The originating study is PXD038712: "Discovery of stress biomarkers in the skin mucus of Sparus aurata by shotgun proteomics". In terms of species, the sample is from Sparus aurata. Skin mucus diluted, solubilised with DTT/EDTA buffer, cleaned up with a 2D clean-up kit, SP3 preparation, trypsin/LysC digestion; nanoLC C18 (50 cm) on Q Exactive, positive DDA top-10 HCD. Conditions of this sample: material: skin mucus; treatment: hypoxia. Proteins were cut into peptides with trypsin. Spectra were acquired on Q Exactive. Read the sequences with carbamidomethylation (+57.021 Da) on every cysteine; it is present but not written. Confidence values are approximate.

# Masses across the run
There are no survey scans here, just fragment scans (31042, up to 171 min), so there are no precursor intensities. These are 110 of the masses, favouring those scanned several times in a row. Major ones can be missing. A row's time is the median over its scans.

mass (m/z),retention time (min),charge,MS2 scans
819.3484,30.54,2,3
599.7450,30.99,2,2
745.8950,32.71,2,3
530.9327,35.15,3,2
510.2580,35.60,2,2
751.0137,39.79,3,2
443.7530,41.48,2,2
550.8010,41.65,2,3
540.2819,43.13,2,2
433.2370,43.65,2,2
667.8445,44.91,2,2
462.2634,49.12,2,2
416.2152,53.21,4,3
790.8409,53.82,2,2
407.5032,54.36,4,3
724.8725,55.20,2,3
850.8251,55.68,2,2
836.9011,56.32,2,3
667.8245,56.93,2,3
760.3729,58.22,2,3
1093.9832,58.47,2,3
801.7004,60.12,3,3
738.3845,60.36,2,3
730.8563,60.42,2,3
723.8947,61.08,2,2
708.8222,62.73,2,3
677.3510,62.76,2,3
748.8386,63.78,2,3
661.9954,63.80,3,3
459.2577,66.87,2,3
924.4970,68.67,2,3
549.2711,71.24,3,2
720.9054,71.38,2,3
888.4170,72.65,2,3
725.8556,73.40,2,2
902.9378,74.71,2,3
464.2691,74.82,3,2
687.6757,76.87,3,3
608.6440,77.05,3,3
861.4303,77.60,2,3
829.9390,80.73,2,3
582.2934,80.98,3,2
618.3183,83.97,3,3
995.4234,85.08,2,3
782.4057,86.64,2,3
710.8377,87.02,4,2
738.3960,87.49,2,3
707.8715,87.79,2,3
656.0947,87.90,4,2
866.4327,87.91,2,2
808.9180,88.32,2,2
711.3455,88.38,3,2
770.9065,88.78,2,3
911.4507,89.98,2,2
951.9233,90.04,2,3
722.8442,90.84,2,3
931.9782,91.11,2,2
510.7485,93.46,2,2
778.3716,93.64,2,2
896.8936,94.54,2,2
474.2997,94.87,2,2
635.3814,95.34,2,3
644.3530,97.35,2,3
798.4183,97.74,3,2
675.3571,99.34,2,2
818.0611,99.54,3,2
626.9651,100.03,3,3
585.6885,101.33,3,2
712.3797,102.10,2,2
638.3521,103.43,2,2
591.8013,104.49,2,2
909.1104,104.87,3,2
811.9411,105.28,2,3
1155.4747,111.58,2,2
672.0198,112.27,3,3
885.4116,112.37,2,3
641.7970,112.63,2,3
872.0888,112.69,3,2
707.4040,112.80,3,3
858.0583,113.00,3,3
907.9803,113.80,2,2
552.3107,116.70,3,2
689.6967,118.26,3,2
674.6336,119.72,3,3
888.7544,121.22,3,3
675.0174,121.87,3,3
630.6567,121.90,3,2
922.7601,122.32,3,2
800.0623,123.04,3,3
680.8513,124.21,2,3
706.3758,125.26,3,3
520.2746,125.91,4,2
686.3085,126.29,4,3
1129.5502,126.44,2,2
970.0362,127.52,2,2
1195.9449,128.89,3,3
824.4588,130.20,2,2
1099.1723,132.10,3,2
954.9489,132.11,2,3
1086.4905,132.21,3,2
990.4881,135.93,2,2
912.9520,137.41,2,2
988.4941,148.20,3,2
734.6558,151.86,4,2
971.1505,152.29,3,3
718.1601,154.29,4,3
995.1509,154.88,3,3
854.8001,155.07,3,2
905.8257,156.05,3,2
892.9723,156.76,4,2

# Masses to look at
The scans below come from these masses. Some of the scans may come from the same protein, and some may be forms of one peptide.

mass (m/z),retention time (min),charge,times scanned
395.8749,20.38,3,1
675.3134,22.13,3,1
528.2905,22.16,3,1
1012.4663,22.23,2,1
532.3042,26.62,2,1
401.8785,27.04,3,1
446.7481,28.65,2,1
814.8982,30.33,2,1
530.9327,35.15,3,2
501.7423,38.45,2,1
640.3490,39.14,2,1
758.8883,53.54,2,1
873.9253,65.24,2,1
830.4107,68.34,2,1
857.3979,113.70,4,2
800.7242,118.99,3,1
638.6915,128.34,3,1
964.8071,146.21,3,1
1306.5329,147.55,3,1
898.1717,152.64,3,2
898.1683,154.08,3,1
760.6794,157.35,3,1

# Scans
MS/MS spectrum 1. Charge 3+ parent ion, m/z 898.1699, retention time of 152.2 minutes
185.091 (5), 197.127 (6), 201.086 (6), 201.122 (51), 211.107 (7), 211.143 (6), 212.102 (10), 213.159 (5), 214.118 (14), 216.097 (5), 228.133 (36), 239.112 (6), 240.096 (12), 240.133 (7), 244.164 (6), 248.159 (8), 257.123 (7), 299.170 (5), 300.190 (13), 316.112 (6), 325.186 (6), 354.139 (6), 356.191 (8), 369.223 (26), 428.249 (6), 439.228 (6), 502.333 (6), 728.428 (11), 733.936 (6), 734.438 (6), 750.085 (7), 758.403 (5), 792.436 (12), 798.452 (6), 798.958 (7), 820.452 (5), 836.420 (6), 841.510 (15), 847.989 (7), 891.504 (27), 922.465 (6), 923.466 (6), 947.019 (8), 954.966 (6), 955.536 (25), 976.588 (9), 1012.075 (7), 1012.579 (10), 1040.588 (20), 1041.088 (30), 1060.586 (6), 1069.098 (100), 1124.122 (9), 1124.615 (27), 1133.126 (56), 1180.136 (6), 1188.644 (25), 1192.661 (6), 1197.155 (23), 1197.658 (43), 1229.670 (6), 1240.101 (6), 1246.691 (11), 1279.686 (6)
Assigned peaks: b2 201.12 | internal LP 211.14 | internal IV 213.16 | internal QS 216.10 | internal VQ 228.13 | internal QQ 257.12 | internal GLQ 299.17 | b3 300.19 | internal VQQ 356.19 | b4 428.25 | y4 502.33 | y6 728.43 | y12(2+) 733.94 | y12(2+) iso1 734.44 | y13(2+) 798.45 | y13(2+) iso1 798.96 | y7 841.51 | y14(2+) 847.99 | y15(2+) 891.50 | y16-NH3(2+) 947.02 | y16(2+) 955.54 | y17(2+) 1012.08 | y17(2+) iso1 1012.58 | y18(2+) 1040.59 | y18(2+) iso1 1041.09 | y19-NH3(2+) 1060.59 | y19(2+) 1069.10 | y20-H2O(2+) 1124.12 | y20-NH3(2+) 1124.62 | y20(2+) 1133.13 | y21-NH3(2+) 1188.64 | y21(2+) 1197.16 | y21(2+) iso1 1197.66 | y22(2+) 1246.69
Call: SIVQQGGLQSVEQLIRDLPELLTR
Conf.: firm
Protein: Programmed cell death 6-interacting protein (pdcd6ip, A0A671U1Q6)

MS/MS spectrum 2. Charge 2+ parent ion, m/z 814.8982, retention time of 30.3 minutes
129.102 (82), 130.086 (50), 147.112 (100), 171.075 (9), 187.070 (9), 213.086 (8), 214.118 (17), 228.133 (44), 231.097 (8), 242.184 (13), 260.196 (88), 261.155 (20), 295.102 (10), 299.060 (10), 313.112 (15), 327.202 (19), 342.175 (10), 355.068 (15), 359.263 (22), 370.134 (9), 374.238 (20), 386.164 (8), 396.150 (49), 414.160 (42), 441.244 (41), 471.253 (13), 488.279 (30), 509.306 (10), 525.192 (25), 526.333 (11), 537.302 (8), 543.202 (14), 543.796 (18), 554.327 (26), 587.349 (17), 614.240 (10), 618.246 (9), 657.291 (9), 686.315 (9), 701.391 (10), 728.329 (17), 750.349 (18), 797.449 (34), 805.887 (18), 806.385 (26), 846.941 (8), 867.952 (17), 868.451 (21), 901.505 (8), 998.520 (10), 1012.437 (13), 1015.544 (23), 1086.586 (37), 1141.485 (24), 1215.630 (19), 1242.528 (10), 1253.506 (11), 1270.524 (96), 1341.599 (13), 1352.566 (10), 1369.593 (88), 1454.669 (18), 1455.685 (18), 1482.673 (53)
Assigned peaks: y1-H2O 129.10 | y1-NH3 130.09 | y1 147.11 | a2 171.08 | internal TE-H2O 213.09 | internal TE 231.10 | y2-H2O 242.18 | y2 260.20 | b3-H2O 295.10 | b3 313.11 | y3 359.26 | a4 386.16 | b4-H2O 396.15 | b4 414.16 | b5-H2O 525.19 | b5 543.20 | y9(2+) 543.80 | b6 614.24 | parent-H2O(2+) 805.89 | parent-NH3(2+) 806.39 | y7 901.51 | y8-NH3 998.52 | b9 1012.44 | y8 1015.54 | y9 1086.59 | b10 1141.49 | y10 1215.63 | a11 1242.53 | b11-NH3 1253.51 | b11 1270.52 | a12 1341.60 | b12-NH3 1352.57 | b12 1369.59 | b13 1482.67
Call: [Gln->pyro-Glu]-QSNTEANQREEVLK
Conf.: firm
Protein: Programmed cell death 6-interacting protein (pdcd6ip, A0A671U1Q6)

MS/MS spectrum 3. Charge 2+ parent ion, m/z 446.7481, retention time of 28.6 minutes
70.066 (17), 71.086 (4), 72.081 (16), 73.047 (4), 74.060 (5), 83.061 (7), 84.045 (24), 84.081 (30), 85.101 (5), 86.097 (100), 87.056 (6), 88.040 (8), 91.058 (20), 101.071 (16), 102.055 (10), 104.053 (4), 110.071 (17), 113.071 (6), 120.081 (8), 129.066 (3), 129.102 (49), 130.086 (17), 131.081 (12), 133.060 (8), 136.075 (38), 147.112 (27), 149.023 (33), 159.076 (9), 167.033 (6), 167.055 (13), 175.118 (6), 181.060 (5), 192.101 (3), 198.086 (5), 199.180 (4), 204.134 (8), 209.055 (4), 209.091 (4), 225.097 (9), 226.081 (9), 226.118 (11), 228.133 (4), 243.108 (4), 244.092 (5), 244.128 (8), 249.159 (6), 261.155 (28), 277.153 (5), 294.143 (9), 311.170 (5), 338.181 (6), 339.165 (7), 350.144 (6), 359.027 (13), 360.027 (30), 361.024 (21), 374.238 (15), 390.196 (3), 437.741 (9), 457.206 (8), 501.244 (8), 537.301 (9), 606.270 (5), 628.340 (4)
Assigned peaks: immonium Q-NH3 84.05 | immonium K-NH3 84.08 | immonium L/I 86.10 | immonium N 87.06 | a1 101.07 | y1-H2O 129.10 | y1-NH3 130.09 | immonium Y 136.08 | y1 147.11 | b2-H2O 225.10 | b2-NH3 226.08 | b2 243.11 | y2-NH3 244.13 | y2 261.16 | b3-H2O 338.18 | b3-NH3 339.17 | y3 374.24 | parent-H2O(2+) 437.74 | b4-H2O 501.24 | y4 537.30
Call: QNLYINK
Conf.: firm
Protein: Succinate--CoA ligase [ADP/GDP-forming] subunit alpha, mitochondrial (SUCLG1, A0A671X1X7)

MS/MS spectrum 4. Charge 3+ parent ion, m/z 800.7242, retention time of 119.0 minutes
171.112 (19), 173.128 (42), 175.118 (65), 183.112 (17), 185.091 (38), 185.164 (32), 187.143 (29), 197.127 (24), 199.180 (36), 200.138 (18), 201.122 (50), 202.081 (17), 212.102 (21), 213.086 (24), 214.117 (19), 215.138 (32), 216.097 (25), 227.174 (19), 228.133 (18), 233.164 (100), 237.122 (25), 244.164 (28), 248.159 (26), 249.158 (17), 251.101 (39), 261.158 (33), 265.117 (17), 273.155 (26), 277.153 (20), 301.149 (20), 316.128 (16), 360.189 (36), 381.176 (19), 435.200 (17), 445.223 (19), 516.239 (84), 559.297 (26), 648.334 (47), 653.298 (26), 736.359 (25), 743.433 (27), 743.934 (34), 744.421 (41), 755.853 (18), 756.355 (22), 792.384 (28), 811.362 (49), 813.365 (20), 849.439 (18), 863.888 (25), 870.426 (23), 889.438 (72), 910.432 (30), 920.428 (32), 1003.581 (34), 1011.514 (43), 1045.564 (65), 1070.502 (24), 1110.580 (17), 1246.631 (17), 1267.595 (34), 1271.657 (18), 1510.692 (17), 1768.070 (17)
Assigned peaks: y1 175.12 | internal SGG 202.08 | internal GGV 214.12 | a2 233.16 | b2 261.16 | internal SGGV 301.15 | y4 516.24 | y5 653.30 | y13(2+) 755.85 | y13(2+) iso1 756.36 | y7 811.36 | y14(2+) 813.37 | y15(2+) 863.89 | y8 910.43 | y16(2+) 920.43 | y20(2+) 1070.50 | y11 1267.60 | y13 1510.69
Call: FLSGGVLTDGWTQQVGTHPEDR
Conf.: firm
Protein: Serine/threonine-protein kinase TBK1 (TBK1, A0A671WL41)
Apparently also in the isolation window: LLQSNPVLEAFGNAK [z=2] - b2 227.17 | y7 736.36 | y8 849.44 | y10 1045.56 | y12 1246.63

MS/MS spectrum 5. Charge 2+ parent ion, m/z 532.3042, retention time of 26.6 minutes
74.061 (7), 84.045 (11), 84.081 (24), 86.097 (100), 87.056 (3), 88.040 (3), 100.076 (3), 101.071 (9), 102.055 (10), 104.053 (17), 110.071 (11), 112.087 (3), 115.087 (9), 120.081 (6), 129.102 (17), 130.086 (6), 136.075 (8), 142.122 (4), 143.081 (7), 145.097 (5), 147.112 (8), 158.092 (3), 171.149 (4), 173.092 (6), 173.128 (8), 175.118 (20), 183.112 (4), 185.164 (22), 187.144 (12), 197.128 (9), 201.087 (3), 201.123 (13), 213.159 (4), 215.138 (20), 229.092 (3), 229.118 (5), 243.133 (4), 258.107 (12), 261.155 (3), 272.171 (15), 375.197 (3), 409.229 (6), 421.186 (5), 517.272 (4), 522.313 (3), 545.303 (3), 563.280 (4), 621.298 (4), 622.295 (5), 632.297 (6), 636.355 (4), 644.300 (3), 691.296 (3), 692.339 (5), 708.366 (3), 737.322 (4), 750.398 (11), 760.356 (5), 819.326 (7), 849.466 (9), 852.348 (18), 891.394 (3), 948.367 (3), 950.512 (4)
Assigned peaks: immonium T 74.06 | immonium L/I 86.10 | immonium N 87.06 | immonium H 110.07 | immonium R-NH3 112.09 | y1-NH3 158.09 | internal TV-CO 173.13 | y1 175.12 | internal TV-H2O 183.11 | a2 187.14 | b2-H2O 197.13 | internal TV 201.12 | b2 215.14 | internal NN 229.09 | y2 272.17 | y3 409.23 | y4 522.31 | y5 636.36 | y6 750.40 | y7 849.47 | y8 950.51
Call: ITVNNLHPR
Conf.: firm
Protein: Polymerase (DNA-directed), delta interacting protein 3 (poldip3, A0A671UKT3)

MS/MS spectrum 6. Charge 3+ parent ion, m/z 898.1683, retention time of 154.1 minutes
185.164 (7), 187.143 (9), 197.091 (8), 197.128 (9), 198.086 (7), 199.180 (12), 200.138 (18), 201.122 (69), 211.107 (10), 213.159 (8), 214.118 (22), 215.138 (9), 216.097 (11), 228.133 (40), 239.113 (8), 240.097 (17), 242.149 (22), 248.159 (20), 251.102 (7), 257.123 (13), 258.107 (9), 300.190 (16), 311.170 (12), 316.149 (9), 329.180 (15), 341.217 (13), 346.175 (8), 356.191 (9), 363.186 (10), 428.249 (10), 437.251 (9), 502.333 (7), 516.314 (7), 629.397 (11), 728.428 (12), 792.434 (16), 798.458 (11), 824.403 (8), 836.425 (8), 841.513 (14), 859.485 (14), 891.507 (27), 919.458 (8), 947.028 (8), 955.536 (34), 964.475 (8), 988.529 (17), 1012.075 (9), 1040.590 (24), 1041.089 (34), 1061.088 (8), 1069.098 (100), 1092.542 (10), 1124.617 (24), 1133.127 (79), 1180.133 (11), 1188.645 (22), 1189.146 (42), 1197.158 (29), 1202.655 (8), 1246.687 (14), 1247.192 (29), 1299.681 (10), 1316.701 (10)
The same precursor as scan 1, but 2 min later. Shared peaks include that scan's y15(2+), y16(2+), y17(2+), y18(2+), y19(2+), y20(2+), y21(2+) and y22(2+).
Assigned peaks: internal IV-CO 185.16 | internal LT-CO 187.14 | internal LT-H2O 197.13 | internal QS-H2O 198.09 | internal VQ-CO 200.14 | b2 201.12 | internal IV 213.16 | internal LT 215.14 | internal QS 216.10 | internal VQ 228.13 | internal EQ-H2O 240.10 | internal LQ 242.15 | internal QQ 257.12 | internal EQ 258.11 | b3 300.19 | internal LQS-H2O 311.17 | internal SVE 316.15 | internal LQS 329.18 | internal IVQ 341.22 | internal VQQ 356.19 | b4 428.25 | y4 502.33 | y6 728.43 | y13(2+) 798.46 | y7 841.51 | y15(2+) 891.51 | y16-NH3(2+) 947.03 | y16(2+) 955.54 | y17(2+) 1012.08 | y18(2+) 1040.59 | y18(2+) iso1 1041.09 | y19(2+) 1069.10 | y20-NH3(2+) 1124.62 | y20(2+) 1133.13 | y21-NH3(2+) 1188.65 | y21-NH3(2+) iso1 1189.15 | y21(2+) 1197.16 | y22(2+) 1246.69 | y22(2+) iso1 1247.19
Call: SIVQQGGLQSVEQLIRDLPELLTR
Conf.: firm
Protein: Programmed cell death 6-interacting protein (pdcd6ip, A0A671U1Q6)

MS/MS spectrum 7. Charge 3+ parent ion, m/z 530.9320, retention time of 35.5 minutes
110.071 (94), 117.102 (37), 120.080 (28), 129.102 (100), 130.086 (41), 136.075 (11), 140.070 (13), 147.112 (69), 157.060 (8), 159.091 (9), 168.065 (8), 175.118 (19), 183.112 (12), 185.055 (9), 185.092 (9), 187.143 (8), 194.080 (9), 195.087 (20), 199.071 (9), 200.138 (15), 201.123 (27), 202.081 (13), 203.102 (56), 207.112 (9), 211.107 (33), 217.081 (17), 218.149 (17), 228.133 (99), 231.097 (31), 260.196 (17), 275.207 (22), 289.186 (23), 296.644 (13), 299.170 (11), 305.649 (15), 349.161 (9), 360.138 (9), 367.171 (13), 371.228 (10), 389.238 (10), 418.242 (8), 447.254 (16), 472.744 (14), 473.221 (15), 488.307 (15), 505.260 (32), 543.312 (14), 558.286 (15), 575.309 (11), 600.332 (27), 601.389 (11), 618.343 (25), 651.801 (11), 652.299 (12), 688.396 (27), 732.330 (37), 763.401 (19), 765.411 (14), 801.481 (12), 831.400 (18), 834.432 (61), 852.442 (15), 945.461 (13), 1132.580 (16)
Assigned peaks: immonium H 110.07 | immonium F 120.08 | y1-H2O 129.10 | y1-NH3 130.09 | y1 147.11 | b2 195.09 | y2-H2O 200.14 | y2-NH3 201.12 | y2 218.15 | y3 289.19 | b6-H2O(2+) 296.64 | b6(2+) 305.65 | b4-H2O 349.16 | b4 367.17 | y5 505.26 | y6-H2O 600.33 | y6 618.34 | b12(2+) 651.80 | b12(2+) iso1 652.30 | y7 765.41 | y8-H2O 834.43 | y8 852.44
Call: HGATKDESFITDAAK
Conf.: firm
Protein: Ubiquitin carboxyl-terminal hydrolase (UCHL1, A0A671YXK2)

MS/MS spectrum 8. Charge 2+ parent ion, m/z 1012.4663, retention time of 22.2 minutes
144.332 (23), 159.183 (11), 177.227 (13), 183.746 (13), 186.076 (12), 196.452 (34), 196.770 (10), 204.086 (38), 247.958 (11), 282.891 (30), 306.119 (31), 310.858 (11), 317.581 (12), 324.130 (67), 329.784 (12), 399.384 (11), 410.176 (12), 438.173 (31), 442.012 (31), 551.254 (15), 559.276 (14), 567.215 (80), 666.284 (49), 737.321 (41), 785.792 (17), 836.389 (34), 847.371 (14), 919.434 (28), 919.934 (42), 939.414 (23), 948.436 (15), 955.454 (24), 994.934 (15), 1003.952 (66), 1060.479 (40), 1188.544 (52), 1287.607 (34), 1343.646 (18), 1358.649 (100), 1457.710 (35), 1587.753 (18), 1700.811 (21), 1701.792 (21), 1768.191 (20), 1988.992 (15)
Assigned peaks: b3-H2O 306.12 | b3 324.13 | a4 410.18 | b4 438.17 | y5 559.28 | b5 567.22 | b6 666.28 | b7 737.32 | b8 836.39 | y16(2+) 919.43 | y16(2+) iso1 919.93 | b17(2+) 939.41 | parent-NH3(2+) 1003.95 | y9 1060.48 | y10 1188.54 | y11 1287.61 | y12 1358.65 | y13 1457.71 | y15 1700.81
Call: DAHNEVAVQGQCRPEADK
Conf.: firm
Protein: Ubiquitin carboxyl-terminal hydrolase (UCHL1, A0A671YXK2)

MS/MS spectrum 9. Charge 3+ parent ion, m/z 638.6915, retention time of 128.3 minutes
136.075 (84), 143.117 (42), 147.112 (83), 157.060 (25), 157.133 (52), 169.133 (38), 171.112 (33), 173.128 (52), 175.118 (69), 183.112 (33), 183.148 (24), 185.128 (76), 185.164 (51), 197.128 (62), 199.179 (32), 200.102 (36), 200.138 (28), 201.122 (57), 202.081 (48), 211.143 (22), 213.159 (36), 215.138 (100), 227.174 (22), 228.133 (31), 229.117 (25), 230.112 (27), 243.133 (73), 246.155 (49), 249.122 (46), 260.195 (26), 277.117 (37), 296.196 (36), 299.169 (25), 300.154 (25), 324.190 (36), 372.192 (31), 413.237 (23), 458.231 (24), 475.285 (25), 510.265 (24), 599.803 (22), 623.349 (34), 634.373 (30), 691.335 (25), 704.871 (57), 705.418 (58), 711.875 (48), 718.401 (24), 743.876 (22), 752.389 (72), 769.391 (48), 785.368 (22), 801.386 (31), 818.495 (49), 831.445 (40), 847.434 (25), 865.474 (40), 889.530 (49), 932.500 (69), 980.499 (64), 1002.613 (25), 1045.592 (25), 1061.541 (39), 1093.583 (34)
Assigned peaks: y1 147.11 | a2 215.14 | b2 243.13 | y2 260.20 | internal VAQ 299.17 | b3-H2O 324.19 | b4 413.24 | y4 475.29 | y7 831.45 | y8 932.50 | y9 1045.59
Call: ELVAQVTQLTEQVNTLK
Conf.: firm
Protein: Microtubule-associated protein RP/EB family member 1 (MAPRE2, A0A671UPX8)

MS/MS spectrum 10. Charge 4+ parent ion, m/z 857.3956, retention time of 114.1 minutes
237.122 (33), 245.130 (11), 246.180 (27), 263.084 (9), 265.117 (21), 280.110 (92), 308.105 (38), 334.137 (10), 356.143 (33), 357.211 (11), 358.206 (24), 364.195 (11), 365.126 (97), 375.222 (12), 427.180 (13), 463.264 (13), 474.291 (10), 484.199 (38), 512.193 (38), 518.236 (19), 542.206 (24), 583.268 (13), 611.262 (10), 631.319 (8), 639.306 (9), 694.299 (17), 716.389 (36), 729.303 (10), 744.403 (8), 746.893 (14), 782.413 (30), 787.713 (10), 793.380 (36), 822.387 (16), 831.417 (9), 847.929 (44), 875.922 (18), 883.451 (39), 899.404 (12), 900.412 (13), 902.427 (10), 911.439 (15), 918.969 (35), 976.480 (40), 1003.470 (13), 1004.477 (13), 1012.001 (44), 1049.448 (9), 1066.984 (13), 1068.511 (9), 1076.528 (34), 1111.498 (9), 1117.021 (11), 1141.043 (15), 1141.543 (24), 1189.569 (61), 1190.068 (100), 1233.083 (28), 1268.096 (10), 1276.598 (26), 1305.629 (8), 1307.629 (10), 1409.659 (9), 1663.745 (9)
Assigned peaks: internal TY-CO 237.12 | y2 246.18 | internal TY 265.12 | a2 280.11 | b2 308.11 | internal PEE 356.14 | y3-H2O 357.21 | b3 365.13 | y3 375.22 | internal PEEA 427.18 | y4 474.29 | a4 484.20 | b4 512.19 | internal PEEAD 542.21 | a5 583.27 | b5 611.26 | b6-H2O 694.30 | y7 716.39 | y14(2+) 746.89 | y15(2+) 782.41 | y23(3+) 793.38 | y24(3+) 822.39 | y8 831.42 | y16(2+) 847.93 | y17(2+) 883.45 | y18(2+) 918.97 | y19(2+) 976.48 | y20(2+) 1012.00 | y21(2+) 1076.53 | y22(2+) 1141.04 | y22(2+) iso1 1141.54 | y23(2+) 1189.57 | y23(2+) iso1 1190.07 | y24(2+) 1233.08 | y25-NH3(2+) 1268.10 | y25(2+) 1276.60
Call: CFGFVTYSSPEEADAAMAARPHTVDGNAVEVK
Conf.: firm
Protein: Heterogeneous nuclear ribonucleoprotein A0 (HNRNPA0, A0A671YDI5)

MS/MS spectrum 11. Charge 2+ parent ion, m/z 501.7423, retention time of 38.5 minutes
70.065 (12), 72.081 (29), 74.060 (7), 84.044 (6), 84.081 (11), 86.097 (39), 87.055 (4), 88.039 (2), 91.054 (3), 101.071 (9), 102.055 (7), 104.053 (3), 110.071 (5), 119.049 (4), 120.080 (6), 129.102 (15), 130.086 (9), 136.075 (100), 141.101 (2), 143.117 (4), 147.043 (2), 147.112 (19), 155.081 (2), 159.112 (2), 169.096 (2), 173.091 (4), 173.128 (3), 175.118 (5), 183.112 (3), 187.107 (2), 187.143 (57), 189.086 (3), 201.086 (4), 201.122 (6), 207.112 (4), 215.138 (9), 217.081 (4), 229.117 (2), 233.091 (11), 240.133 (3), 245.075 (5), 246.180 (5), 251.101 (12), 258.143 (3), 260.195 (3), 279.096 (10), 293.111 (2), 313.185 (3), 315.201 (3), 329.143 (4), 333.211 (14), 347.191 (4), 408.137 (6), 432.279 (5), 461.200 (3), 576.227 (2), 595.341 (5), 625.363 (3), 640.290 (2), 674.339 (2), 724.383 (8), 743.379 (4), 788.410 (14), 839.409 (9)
Assigned peaks: immonium V 72.08 | immonium E-H2O 84.04 | immonium K-NH3 84.08 | immonium D 88.04 | immonium E 102.06 | y1-H2O 129.10 | y1-NH3 130.09 | immonium Y 136.08 | y1 147.11 | internal VS-CO 159.11 | internal VS-H2O 169.10 | internal VS 187.11 | internal DE-CO 217.08 | internal DE 245.08 | y2 246.18 | a2 251.10 | b2 279.10 | internal EY 293.11 | y3-H2O 315.20 | y3 333.21 | b3 408.14 | y4 432.28 | y5 595.34 | y6 724.38 | y7 839.41
Call: YDEYVSVK
Conf.: firm
Protein: Programmed cell death 6-interacting protein (pdcd6ip, A0A671U1Q6)

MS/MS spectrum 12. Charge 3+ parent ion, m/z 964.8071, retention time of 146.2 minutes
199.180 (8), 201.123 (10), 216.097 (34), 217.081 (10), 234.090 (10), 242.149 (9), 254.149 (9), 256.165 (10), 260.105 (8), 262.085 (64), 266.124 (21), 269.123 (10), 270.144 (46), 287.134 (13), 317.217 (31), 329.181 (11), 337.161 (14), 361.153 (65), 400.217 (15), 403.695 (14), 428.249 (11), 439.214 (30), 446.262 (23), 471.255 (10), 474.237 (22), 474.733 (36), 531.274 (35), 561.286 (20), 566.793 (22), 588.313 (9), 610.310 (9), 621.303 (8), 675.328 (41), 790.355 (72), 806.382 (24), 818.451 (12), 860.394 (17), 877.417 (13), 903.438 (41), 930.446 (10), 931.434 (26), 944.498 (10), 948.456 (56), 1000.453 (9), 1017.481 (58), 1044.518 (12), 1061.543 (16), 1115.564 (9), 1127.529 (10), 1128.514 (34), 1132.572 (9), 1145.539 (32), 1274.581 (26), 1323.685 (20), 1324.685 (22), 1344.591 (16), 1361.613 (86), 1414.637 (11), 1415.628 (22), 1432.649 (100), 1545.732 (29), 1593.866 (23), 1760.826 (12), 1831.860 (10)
Assigned peaks: internal SQ 216.10 | internal SE 217.08 | a2 234.09 | internal QI 242.15 | internal AAL 256.17 | internal CV 260.11 | b2 262.09 | internal ASQ-H2O 269.12 | internal ASQ 287.13 | y3 317.22 | internal SQI 329.18 | b3 361.15 | internal LASQ 400.22 | y4-H2O 428.25 | y4 446.26 | b4 474.24 | y5 561.29 | b5 621.30 | y6 675.33 | y7 790.36 | b7 806.38 | b8-NH3 860.39 | b8 877.42 | y8 903.44 | b9-H2O 930.45 | b9-NH3 931.43 | b9 948.46 | y9-NH3 1000.45 | y9 1017.48 | b10-NH3 1044.52 | b10 1061.54 | y10-H2O 1127.53 | y10-NH3 1128.51 | b11 1132.57 | y10 1145.54 | y11 1274.58 | y12-NH3 1344.59 | y12 1361.61 | y13-H2O 1414.64 | y13-NH3 1415.63 | y13 1432.65 | y14 1545.73 | y16 1760.83 | y17 1831.86
Call: TCVLFNAAALASQIASEQNLDNDEGLK
Conf.: firm
Protein: Programmed cell death 6-interacting protein (pdcd6ip, A0A671U1Q6)

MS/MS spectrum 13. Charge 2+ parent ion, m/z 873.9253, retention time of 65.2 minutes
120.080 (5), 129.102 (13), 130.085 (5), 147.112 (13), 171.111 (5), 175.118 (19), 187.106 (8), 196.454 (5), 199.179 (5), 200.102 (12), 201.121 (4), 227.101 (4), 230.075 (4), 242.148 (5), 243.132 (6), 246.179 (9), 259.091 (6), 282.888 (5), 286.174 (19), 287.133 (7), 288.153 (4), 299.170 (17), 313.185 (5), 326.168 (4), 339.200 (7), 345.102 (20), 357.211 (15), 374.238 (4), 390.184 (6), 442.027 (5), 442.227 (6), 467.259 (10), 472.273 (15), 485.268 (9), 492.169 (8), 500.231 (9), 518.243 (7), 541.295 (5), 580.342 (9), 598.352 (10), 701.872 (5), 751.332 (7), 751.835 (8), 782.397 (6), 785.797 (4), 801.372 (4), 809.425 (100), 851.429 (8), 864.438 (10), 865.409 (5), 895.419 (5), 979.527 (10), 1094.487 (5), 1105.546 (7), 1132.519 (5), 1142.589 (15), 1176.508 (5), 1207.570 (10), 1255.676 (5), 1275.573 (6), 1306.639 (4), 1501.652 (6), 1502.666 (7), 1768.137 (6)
Assigned peaks: immonium F 120.08 | y1-H2O 129.10 | y1-NH3 130.09 | y1 147.11 | b2 230.08 | y2 246.18 | internal VPE 326.17 | b3 345.10 | y3-H2O 357.21 | y4 472.27 | b4 492.17 | y11(2+) 701.87 | b12(2+) 751.33 | b12(2+) iso1 751.84 | parent-NH3(2+) 865.41 | y8 979.53 | y9 1142.59 | b9 1176.51 | y10 1255.68 | b10 1275.57 | b12 1501.65 | b12 iso1 1502.67
Call: DNDFIYHDRVPEVK
Conf.: firm
Protein: Programmed cell death 6-interacting protein (pdcd6ip, A0A671U1Q6)
Apparently also in the isolation window: GSSPLVLEEASASQASSK [z=2] - b5 442.23 | b6 541.30 | y11 1094.49 | y12 1207.57 | y13 1306.64

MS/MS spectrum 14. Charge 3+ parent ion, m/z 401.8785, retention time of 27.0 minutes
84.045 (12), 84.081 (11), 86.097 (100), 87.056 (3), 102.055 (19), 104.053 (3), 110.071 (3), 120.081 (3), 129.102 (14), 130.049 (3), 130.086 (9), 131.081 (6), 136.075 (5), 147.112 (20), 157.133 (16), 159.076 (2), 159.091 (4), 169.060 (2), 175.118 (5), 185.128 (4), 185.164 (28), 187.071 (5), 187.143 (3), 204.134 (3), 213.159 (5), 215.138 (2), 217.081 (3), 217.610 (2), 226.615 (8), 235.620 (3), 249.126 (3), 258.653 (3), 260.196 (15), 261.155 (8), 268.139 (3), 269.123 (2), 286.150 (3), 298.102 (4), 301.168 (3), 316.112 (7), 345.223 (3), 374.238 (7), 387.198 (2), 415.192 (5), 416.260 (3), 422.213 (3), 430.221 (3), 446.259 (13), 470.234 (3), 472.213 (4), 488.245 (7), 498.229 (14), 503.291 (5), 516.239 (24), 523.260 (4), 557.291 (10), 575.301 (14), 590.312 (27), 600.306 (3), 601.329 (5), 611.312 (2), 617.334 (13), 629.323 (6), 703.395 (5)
Assigned peaks: immonium E-H2O 84.05 | immonium K-NH3 84.08 | immonium L/I 86.10 | a1 102.06 | y1-H2O 129.10 | y1-NH3 130.09 | y1 147.11 | internal EG-CO 159.08 | internal EG-H2O 169.06 | internal EG 187.07 | internal TL-CO 187.14 | internal TL 215.14 | y2 260.20 | b2-H2O 268.14 | b2-NH3 269.12 | b2 286.15 | internal EGE-H2O 298.10 | internal EGE 316.11 | a3 387.20 | b3 415.19 | y4 446.26 | a4 488.25 | b4-H2O 498.23 | b4 516.24 | y5-H2O 557.29 | y5 575.30 | a5 601.33 | b5-H2O 611.31 | b5 629.32
Call: ERETLEGEIK
Conf.: firm
Protein: Programmed cell death 6-interacting protein (pdcd6ip, A0A671U1Q6)

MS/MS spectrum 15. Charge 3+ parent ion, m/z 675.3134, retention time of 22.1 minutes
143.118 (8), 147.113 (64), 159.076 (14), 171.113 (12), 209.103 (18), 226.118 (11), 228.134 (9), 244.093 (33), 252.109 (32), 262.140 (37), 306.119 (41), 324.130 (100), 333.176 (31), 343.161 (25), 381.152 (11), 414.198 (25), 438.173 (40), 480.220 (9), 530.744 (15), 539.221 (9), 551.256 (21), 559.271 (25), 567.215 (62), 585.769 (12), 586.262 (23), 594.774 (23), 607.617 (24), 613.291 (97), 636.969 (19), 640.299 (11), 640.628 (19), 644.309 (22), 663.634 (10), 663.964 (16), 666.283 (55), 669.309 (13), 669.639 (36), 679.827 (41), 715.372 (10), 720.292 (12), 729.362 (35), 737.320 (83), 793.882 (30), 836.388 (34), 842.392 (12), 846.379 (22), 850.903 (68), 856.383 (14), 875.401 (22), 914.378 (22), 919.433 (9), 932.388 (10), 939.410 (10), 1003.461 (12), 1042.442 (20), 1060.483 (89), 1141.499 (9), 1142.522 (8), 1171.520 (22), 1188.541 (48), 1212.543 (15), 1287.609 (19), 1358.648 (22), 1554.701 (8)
Same neutral mass as scan 8, in a different charge state and at about the same time. Shared peaks include that scan's b8, b17(2+), y5, y9, y10, y11, y12 and y16(2+).
Assigned peaks: internal VA-CO 143.12 | y1 147.11 | a2 159.08 | internal VA 171.11 | internal AH 209.10 | internal VQ 228.13 | internal NE 244.09 | internal HN 252.11 | y2 262.14 | b3-H2O 306.12 | b3 324.13 | y3 333.18 | internal NEV 343.16 | internal HNE 381.15 | internal NEVA 414.20 | b4 438.17 | internal HNEV 480.22 | y9(2+) 530.74 | a5 539.22 | y5 559.27 | b5 567.22 | y10-H2O(2+) 585.77 | y10-NH3(2+) 586.26 | y10(2+) 594.77 | y16(3+) 613.29 | y17(3+) 636.97 | y11(2+) 644.31 | b6 666.28 | parent-H2O(3+) 669.31 | parent-NH3(3+) 669.64 | y12(2+) 679.83 | y6 715.37 | b7-NH3 720.29 | y13(2+) 729.36 | b7 737.32 | y14(2+) 793.88 | b8 836.39 | y15-NH3(2+) 842.39 | b15(2+) 846.38 | y15(2+) 850.90 | y7 875.40 | y16(2+) 919.43 | b17(2+) 939.41 | y8 1003.46 | y9 1060.48 | y10-NH3 1171.52 | y10 1188.54 | y11 1287.61 | y12 1358.65
Call: DAHNEVAVQGQCRPEADK
Conf.: firm
Protein: Ubiquitin carboxyl-terminal hydrolase (UCHL1, A0A671YXK2)

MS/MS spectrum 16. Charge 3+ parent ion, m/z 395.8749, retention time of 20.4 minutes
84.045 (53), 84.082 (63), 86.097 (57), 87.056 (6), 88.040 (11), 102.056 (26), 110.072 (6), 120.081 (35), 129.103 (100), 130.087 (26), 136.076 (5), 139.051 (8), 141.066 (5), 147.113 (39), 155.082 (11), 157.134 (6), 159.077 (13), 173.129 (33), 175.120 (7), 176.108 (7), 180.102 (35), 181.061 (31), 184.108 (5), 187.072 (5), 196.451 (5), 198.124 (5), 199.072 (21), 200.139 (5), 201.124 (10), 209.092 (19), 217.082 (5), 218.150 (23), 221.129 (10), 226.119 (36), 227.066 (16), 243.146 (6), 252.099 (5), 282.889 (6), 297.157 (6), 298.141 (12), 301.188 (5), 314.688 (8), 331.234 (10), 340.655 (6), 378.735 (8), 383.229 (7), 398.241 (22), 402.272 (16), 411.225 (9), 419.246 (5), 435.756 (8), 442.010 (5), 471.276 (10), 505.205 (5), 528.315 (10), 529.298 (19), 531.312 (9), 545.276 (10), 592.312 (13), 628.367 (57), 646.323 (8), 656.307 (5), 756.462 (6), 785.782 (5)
Assigned peaks: immonium E-H2O 84.05 | immonium K-NH3 84.08 | immonium L/I 86.10 | immonium N 87.06 | immonium D 88.04 | a1 102.06 | y1-H2O 129.10 | y1-NH3 130.09 | y1 147.11 | y2-H2O 200.14 | y2-NH3 201.12 | a2 217.08 | y2 218.15 | b2-H2O 227.07 | internal PEA 298.14 | y6(2+) 314.69 | y3 331.23 | y7(2+) 378.74 | y4 402.27 | internal PEAL 411.23 | y8(2+) 435.76 | y9(2+) 471.28 | y5 531.31 | y6 628.37 | y7 756.46
Call: EDANKPEALAK
Conf.: firm
Protein: Heterogeneous nuclear ribonucleoprotein A0 (HNRNPA0, A0A671YDI5)

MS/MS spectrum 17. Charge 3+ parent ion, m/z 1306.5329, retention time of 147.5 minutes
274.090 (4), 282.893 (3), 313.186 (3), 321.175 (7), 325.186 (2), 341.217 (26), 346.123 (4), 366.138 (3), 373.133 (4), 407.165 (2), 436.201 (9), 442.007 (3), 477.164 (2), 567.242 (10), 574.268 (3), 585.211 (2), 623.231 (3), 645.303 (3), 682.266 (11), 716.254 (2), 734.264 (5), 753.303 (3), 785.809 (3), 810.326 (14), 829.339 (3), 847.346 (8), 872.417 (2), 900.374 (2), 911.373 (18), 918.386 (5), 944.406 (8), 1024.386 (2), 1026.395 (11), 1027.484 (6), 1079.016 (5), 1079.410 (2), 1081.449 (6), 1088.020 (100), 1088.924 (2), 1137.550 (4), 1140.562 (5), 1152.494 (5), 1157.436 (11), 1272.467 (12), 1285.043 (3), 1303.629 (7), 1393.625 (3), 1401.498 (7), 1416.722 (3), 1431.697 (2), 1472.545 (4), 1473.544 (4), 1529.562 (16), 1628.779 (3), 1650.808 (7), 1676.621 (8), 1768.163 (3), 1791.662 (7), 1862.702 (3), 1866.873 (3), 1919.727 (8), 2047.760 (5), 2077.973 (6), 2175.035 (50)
Assigned peaks: internal QIA 313.19 | y3 321.18 | internal TED 346.12 | internal DEQ 373.13 | y4 436.20 | b4 477.16 | y5 567.24 | y6 682.27 | b6-H2O 716.25 | b6 734.26 | y7 753.30 | y8 810.33 | b7-H2O 829.34 | b7 847.35 | b8-H2O 900.37 | y9 911.37 | b8 918.39 | y21(2+) 1024.39 | y10 1026.40 | y22-H2O(2+) 1079.41 | b9 1081.45 | b10 1152.49 | y11 1157.44 | y12 1272.47 | b12 1393.63 | y13 1401.50 | y14 1472.55 | y14 iso1 1473.54 | y15 1529.56 | y16 1676.62 | y17 1791.66 | y18 1862.70 | y19 1919.73 | y21 2047.76
Call: MTEDEQIAYALQMSMQGAGADFGAEDMDTGADMDSSK
Conf.: firm
Protein: 26S proteasome non-ATPase regulatory subunit 4 (PSMD4, A0A2R2YUM6)

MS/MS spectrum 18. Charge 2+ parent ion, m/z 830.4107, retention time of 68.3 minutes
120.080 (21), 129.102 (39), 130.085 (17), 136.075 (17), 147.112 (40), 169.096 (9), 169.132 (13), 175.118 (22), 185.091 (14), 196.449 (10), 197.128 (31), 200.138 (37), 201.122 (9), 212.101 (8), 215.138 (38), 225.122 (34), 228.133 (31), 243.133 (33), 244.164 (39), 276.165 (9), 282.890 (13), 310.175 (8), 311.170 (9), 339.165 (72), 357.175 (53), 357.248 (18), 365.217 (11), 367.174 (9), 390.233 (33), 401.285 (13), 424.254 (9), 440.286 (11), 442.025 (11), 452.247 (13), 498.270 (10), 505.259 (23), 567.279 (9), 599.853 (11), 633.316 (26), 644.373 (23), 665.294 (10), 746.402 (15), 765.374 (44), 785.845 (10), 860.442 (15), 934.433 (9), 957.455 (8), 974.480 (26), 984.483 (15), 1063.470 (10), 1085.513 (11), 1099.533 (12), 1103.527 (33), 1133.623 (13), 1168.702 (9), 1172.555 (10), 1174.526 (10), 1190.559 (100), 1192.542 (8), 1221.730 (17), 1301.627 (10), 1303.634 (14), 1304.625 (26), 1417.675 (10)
Assigned peaks: y1-H2O 129.10 | y1-NH3 130.09 | y1 147.11 | a2 215.14 | b2-H2O 225.12 | b2 243.13 | internal LQD 357.18 | y4 390.23 | y5 505.26 | y6 633.32 | y7 746.40 | y10-NH3 1085.51 | y11-NH3 1172.56 | y13 1417.68
Call: ELDLSNNQLQDSGVK
Conf.: good
Protein: NACHT domain-containing protein (A0A671VAD0)

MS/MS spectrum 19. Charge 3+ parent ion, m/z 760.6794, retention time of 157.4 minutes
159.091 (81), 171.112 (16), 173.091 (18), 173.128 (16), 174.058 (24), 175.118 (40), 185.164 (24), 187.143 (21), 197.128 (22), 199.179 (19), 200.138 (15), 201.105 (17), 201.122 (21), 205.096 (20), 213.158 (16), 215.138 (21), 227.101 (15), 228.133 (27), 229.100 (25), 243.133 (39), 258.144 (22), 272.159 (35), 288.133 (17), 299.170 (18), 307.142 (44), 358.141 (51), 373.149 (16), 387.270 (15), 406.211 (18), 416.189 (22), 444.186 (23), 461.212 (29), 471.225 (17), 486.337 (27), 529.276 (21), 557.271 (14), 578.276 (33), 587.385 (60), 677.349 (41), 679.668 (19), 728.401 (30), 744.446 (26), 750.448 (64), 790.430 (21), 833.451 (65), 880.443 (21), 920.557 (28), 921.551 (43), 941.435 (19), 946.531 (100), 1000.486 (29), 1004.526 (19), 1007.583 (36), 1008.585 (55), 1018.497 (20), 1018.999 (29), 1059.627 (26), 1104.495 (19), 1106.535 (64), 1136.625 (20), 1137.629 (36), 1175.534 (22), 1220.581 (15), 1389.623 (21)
Assigned peaks: immonium W 159.09 | b1 174.06 | y7 880.44 | y9 1106.54 | y10 1220.58
Call: [Acetyl]-MEWTPMEINPEMLNMLMK
Conf.: tentative
Protein: Ubiquitin carboxyl-terminal hydrolase (UCHL1, A0A671YXK2), if the peptide is right
Apparently also in the isolation window: TGIILNLATELESGLYTVVLR [z=3] - y1 175.12 | b3 272.16 | y3 387.27 | y4 486.34 | y5 587.39 | y6 750.45 | y8 920.56 | y9 1007.58 | y10 1136.63

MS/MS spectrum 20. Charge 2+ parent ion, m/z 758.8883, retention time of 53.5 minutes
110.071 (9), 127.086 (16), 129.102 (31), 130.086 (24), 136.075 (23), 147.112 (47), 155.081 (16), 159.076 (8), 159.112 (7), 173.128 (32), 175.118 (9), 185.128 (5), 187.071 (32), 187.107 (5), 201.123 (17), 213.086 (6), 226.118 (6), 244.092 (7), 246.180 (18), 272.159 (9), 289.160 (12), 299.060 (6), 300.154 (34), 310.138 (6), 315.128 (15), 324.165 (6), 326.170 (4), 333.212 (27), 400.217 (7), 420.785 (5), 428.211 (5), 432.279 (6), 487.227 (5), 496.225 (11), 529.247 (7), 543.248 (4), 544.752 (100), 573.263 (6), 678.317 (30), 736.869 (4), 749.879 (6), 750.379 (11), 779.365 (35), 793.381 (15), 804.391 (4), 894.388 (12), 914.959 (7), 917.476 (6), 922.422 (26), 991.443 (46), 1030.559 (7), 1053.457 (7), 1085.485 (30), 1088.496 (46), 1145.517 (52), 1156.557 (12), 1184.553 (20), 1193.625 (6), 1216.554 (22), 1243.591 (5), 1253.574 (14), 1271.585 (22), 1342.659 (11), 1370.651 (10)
Relative to scan 11, the neutral mass is about 514.29 Da heavier. Shared peaks include scan 11's y1, y2, y3 and y4. Moved by the same mass: that scan's b2 to 793.38 (b7 here), b3 to 922.42 (b8 here).
Assigned peaks: y1-H2O 129.10 | y1-NH3 130.09 | immonium Y 136.08 | y1 147.11 | a2 173.13 | b2 201.12 | y2 246.18 | b3 272.16 | y3 333.21 | y4 432.28 | b9(2+) 543.25 | parent-H2O(2+) 749.88 | b7 793.38 | b8 922.42 | b9 1085.49 | a10 1156.56 | b10 1184.55 | a11 1243.59 | b11-H2O 1253.57 | b11 1271.59 | a12 1342.66 | b12 1370.65
Call: TVASRYDEYVSVK
Conf.: firm
Protein: Programmed cell death 6-interacting protein (pdcd6ip, A0A671U1Q6)

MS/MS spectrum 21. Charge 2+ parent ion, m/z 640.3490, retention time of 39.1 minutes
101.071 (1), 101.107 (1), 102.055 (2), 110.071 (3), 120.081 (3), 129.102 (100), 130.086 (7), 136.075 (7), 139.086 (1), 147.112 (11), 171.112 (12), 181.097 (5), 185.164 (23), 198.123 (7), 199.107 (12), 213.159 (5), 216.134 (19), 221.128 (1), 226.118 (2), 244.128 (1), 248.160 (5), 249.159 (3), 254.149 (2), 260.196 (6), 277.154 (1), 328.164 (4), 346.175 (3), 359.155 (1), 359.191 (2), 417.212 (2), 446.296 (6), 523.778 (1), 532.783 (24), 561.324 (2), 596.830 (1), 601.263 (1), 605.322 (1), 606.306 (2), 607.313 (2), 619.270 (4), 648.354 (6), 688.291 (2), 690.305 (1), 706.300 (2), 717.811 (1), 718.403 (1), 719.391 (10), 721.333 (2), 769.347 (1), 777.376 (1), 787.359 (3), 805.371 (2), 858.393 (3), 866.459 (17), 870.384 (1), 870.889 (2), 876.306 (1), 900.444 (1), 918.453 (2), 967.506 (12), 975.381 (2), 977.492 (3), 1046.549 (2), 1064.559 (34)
Assigned peaks: immonium K 101.11 | immonium F 120.08 | y1-H2O 129.10 | y1-NH3 130.09 | y1 147.11 | internal VL-CO 185.16 | b2-H2O 198.12 | b2-NH3 199.11 | internal VL 213.16 | b2 216.13 | y2 260.20 | internal PTF-H2O 328.16 | internal PTF 346.18 | internal PTFA 417.21 | y4 446.30 | y10-H2O(2+) 523.78 | y10(2+) 532.78 | y5 561.32 | y11(2+) 596.83 | internal PTFASD 619.27 | y6 648.35 | y7 719.39 | y8 866.46 | y9 967.51 | y10-H2O 1046.55 | y10 1064.56
Call: SKPTFASDSVLK
Conf.: firm
Protein: Ubiquitin carboxyl-terminal hydrolase (UCHL1, A0A671YXK2)

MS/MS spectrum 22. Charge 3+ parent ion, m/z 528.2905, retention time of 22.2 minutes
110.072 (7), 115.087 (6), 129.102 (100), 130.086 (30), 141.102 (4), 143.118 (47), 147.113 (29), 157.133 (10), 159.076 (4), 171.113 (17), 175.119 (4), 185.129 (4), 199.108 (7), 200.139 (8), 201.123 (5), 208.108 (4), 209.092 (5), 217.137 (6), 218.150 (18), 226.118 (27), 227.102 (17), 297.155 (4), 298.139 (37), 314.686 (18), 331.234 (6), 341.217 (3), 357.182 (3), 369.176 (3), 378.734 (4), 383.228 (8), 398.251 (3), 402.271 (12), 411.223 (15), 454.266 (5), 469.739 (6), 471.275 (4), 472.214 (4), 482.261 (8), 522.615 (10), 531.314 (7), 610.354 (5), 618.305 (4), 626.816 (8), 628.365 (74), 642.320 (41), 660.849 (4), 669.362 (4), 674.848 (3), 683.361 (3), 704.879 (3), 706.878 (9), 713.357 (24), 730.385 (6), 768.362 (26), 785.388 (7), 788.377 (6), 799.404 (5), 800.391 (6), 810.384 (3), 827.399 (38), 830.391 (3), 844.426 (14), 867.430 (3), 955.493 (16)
Against scan 16, the neutral mass is about 397.25 Da heavier. The peaks in common include scan 16's y2, y3, y4, y5, y6, y6(2+), y7(2+) and y9(2+).
Assigned peaks: y1-H2O 129.10 | y1-NH3 130.09 | a2 143.12 | y1 147.11 | internal AL-CO 157.13 | b2 171.11 | internal AL 185.13 | internal PE-CO 199.11 | y2-H2O 200.14 | y2-NH3 201.12 | internal PE-H2O 209.09 | y2 218.15 | internal PE 227.10 | internal PEA 298.14 | y6(2+) 314.69 | y3 331.23 | b7(2+) 357.18 | y7(2+) 378.73 | b4 398.25 | y4 402.27 | internal PEAL 411.22 | b9-NH3(2+) 469.74 | y9(2+) 471.28 | internal ARED 472.21 | internal PEALA 482.26 | parent-NH3(3+) 522.62 | y5 531.31 | y6-H2O 610.35 | b12-NH3(2+) 618.31 | b12(2+) 626.82 | y6 628.37 | b6 642.32 | b13-NH3(2+) 674.85 | b13(2+) 683.36 | y13(2+) 706.88 | b7 713.36 | a8 799.40 | b8 827.40 | b9 955.49
Call: AVAREDANKPEALAK
Conf.: firm
Protein: Heterogeneous nuclear ribonucleoprotein A0 (HNRNPA0, A0A671YDI5)

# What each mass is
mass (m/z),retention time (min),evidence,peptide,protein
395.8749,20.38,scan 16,EDANKPEALAK,HNRNPA0
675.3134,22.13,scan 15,DAHNEVAVQGQCRPEADK,UCHL1
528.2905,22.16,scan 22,AVAREDANKPEALAK,HNRNPA0
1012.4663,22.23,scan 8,DAHNEVAVQGQCRPEADK,UCHL1
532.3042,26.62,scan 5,ITVNNLHPR,poldip3
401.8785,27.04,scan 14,ERETLEGEIK,pdcd6ip
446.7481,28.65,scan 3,QNLYINK,SUCLG1
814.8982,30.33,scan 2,[Gln->pyro-Glu]-QSNTEANQREEVLK,pdcd6ip
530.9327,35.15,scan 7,HGATKDESFITDAAK,UCHL1
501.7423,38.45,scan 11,YDEYVSVK,pdcd6ip
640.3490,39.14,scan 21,SKPTFASDSVLK,UCHL1
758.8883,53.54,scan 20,TVASRYDEYVSVK,pdcd6ip
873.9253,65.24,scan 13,DNDFIYHDRVPEVK,pdcd6ip
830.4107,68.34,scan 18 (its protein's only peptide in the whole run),ELDLSNNQLQDSGVK,NACHT domain-containing protein (A0A671VAD0) (rests on one peptide)
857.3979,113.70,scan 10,CFGFVTYSSPEEADAAMAARPHTVDGNAVEVK,HNRNPA0
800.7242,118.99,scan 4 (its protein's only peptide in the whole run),FLSGGVLTDGWTQQVGTHPEDR,TBK1 (rests on one peptide)
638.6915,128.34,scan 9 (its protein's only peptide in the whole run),ELVAQVTQLTEQVNTLK,MAPRE2 (rests on one peptide)
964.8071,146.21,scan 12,TCVLFNAAALASQIASEQNLDNDEGLK,pdcd6ip
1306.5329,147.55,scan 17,MTEDEQIAYALQMSMQGAGADFGAEDMDTGADMDSSK,PSMD4
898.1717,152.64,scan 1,SIVQQGGLQSVEQLIRDLPELLTR,pdcd6ip
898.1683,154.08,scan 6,SIVQQGGLQSVEQLIRDLPELLTR,pdcd6ip
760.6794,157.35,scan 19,[Acetyl]-MEWTPMEINPEMLNMLMK (uncertain),"UCHL1, if the peptide is right"

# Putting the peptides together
- Scans 1, 2, 6, 11, 12, 13, 14 and 20: 7 peptides of Programmed cell death 6-interacting protein (pdcd6ip, A0A671U1Q6). These scans cover residues 120-146, 285-297, 313-326, 422-445, 564-573 and 640-653 of its 935 residues.
- Scans 7, 8, 15 and 21: 3 peptides of Ubiquitin carboxyl-terminal hydrolase (UCHL1, A0A671YXK2). These scans cover residues 101-112, 138-155 and 183-197 of its 220 residues. Scan 19 may belong here too.
- Scans 10, 16 and 22: 3 peptides of Heterogeneous nuclear ribonucleoprotein A0 (HNRNPA0, A0A671YDI5). These scans cover residues 48-79 and 81-95 of its 194 residues.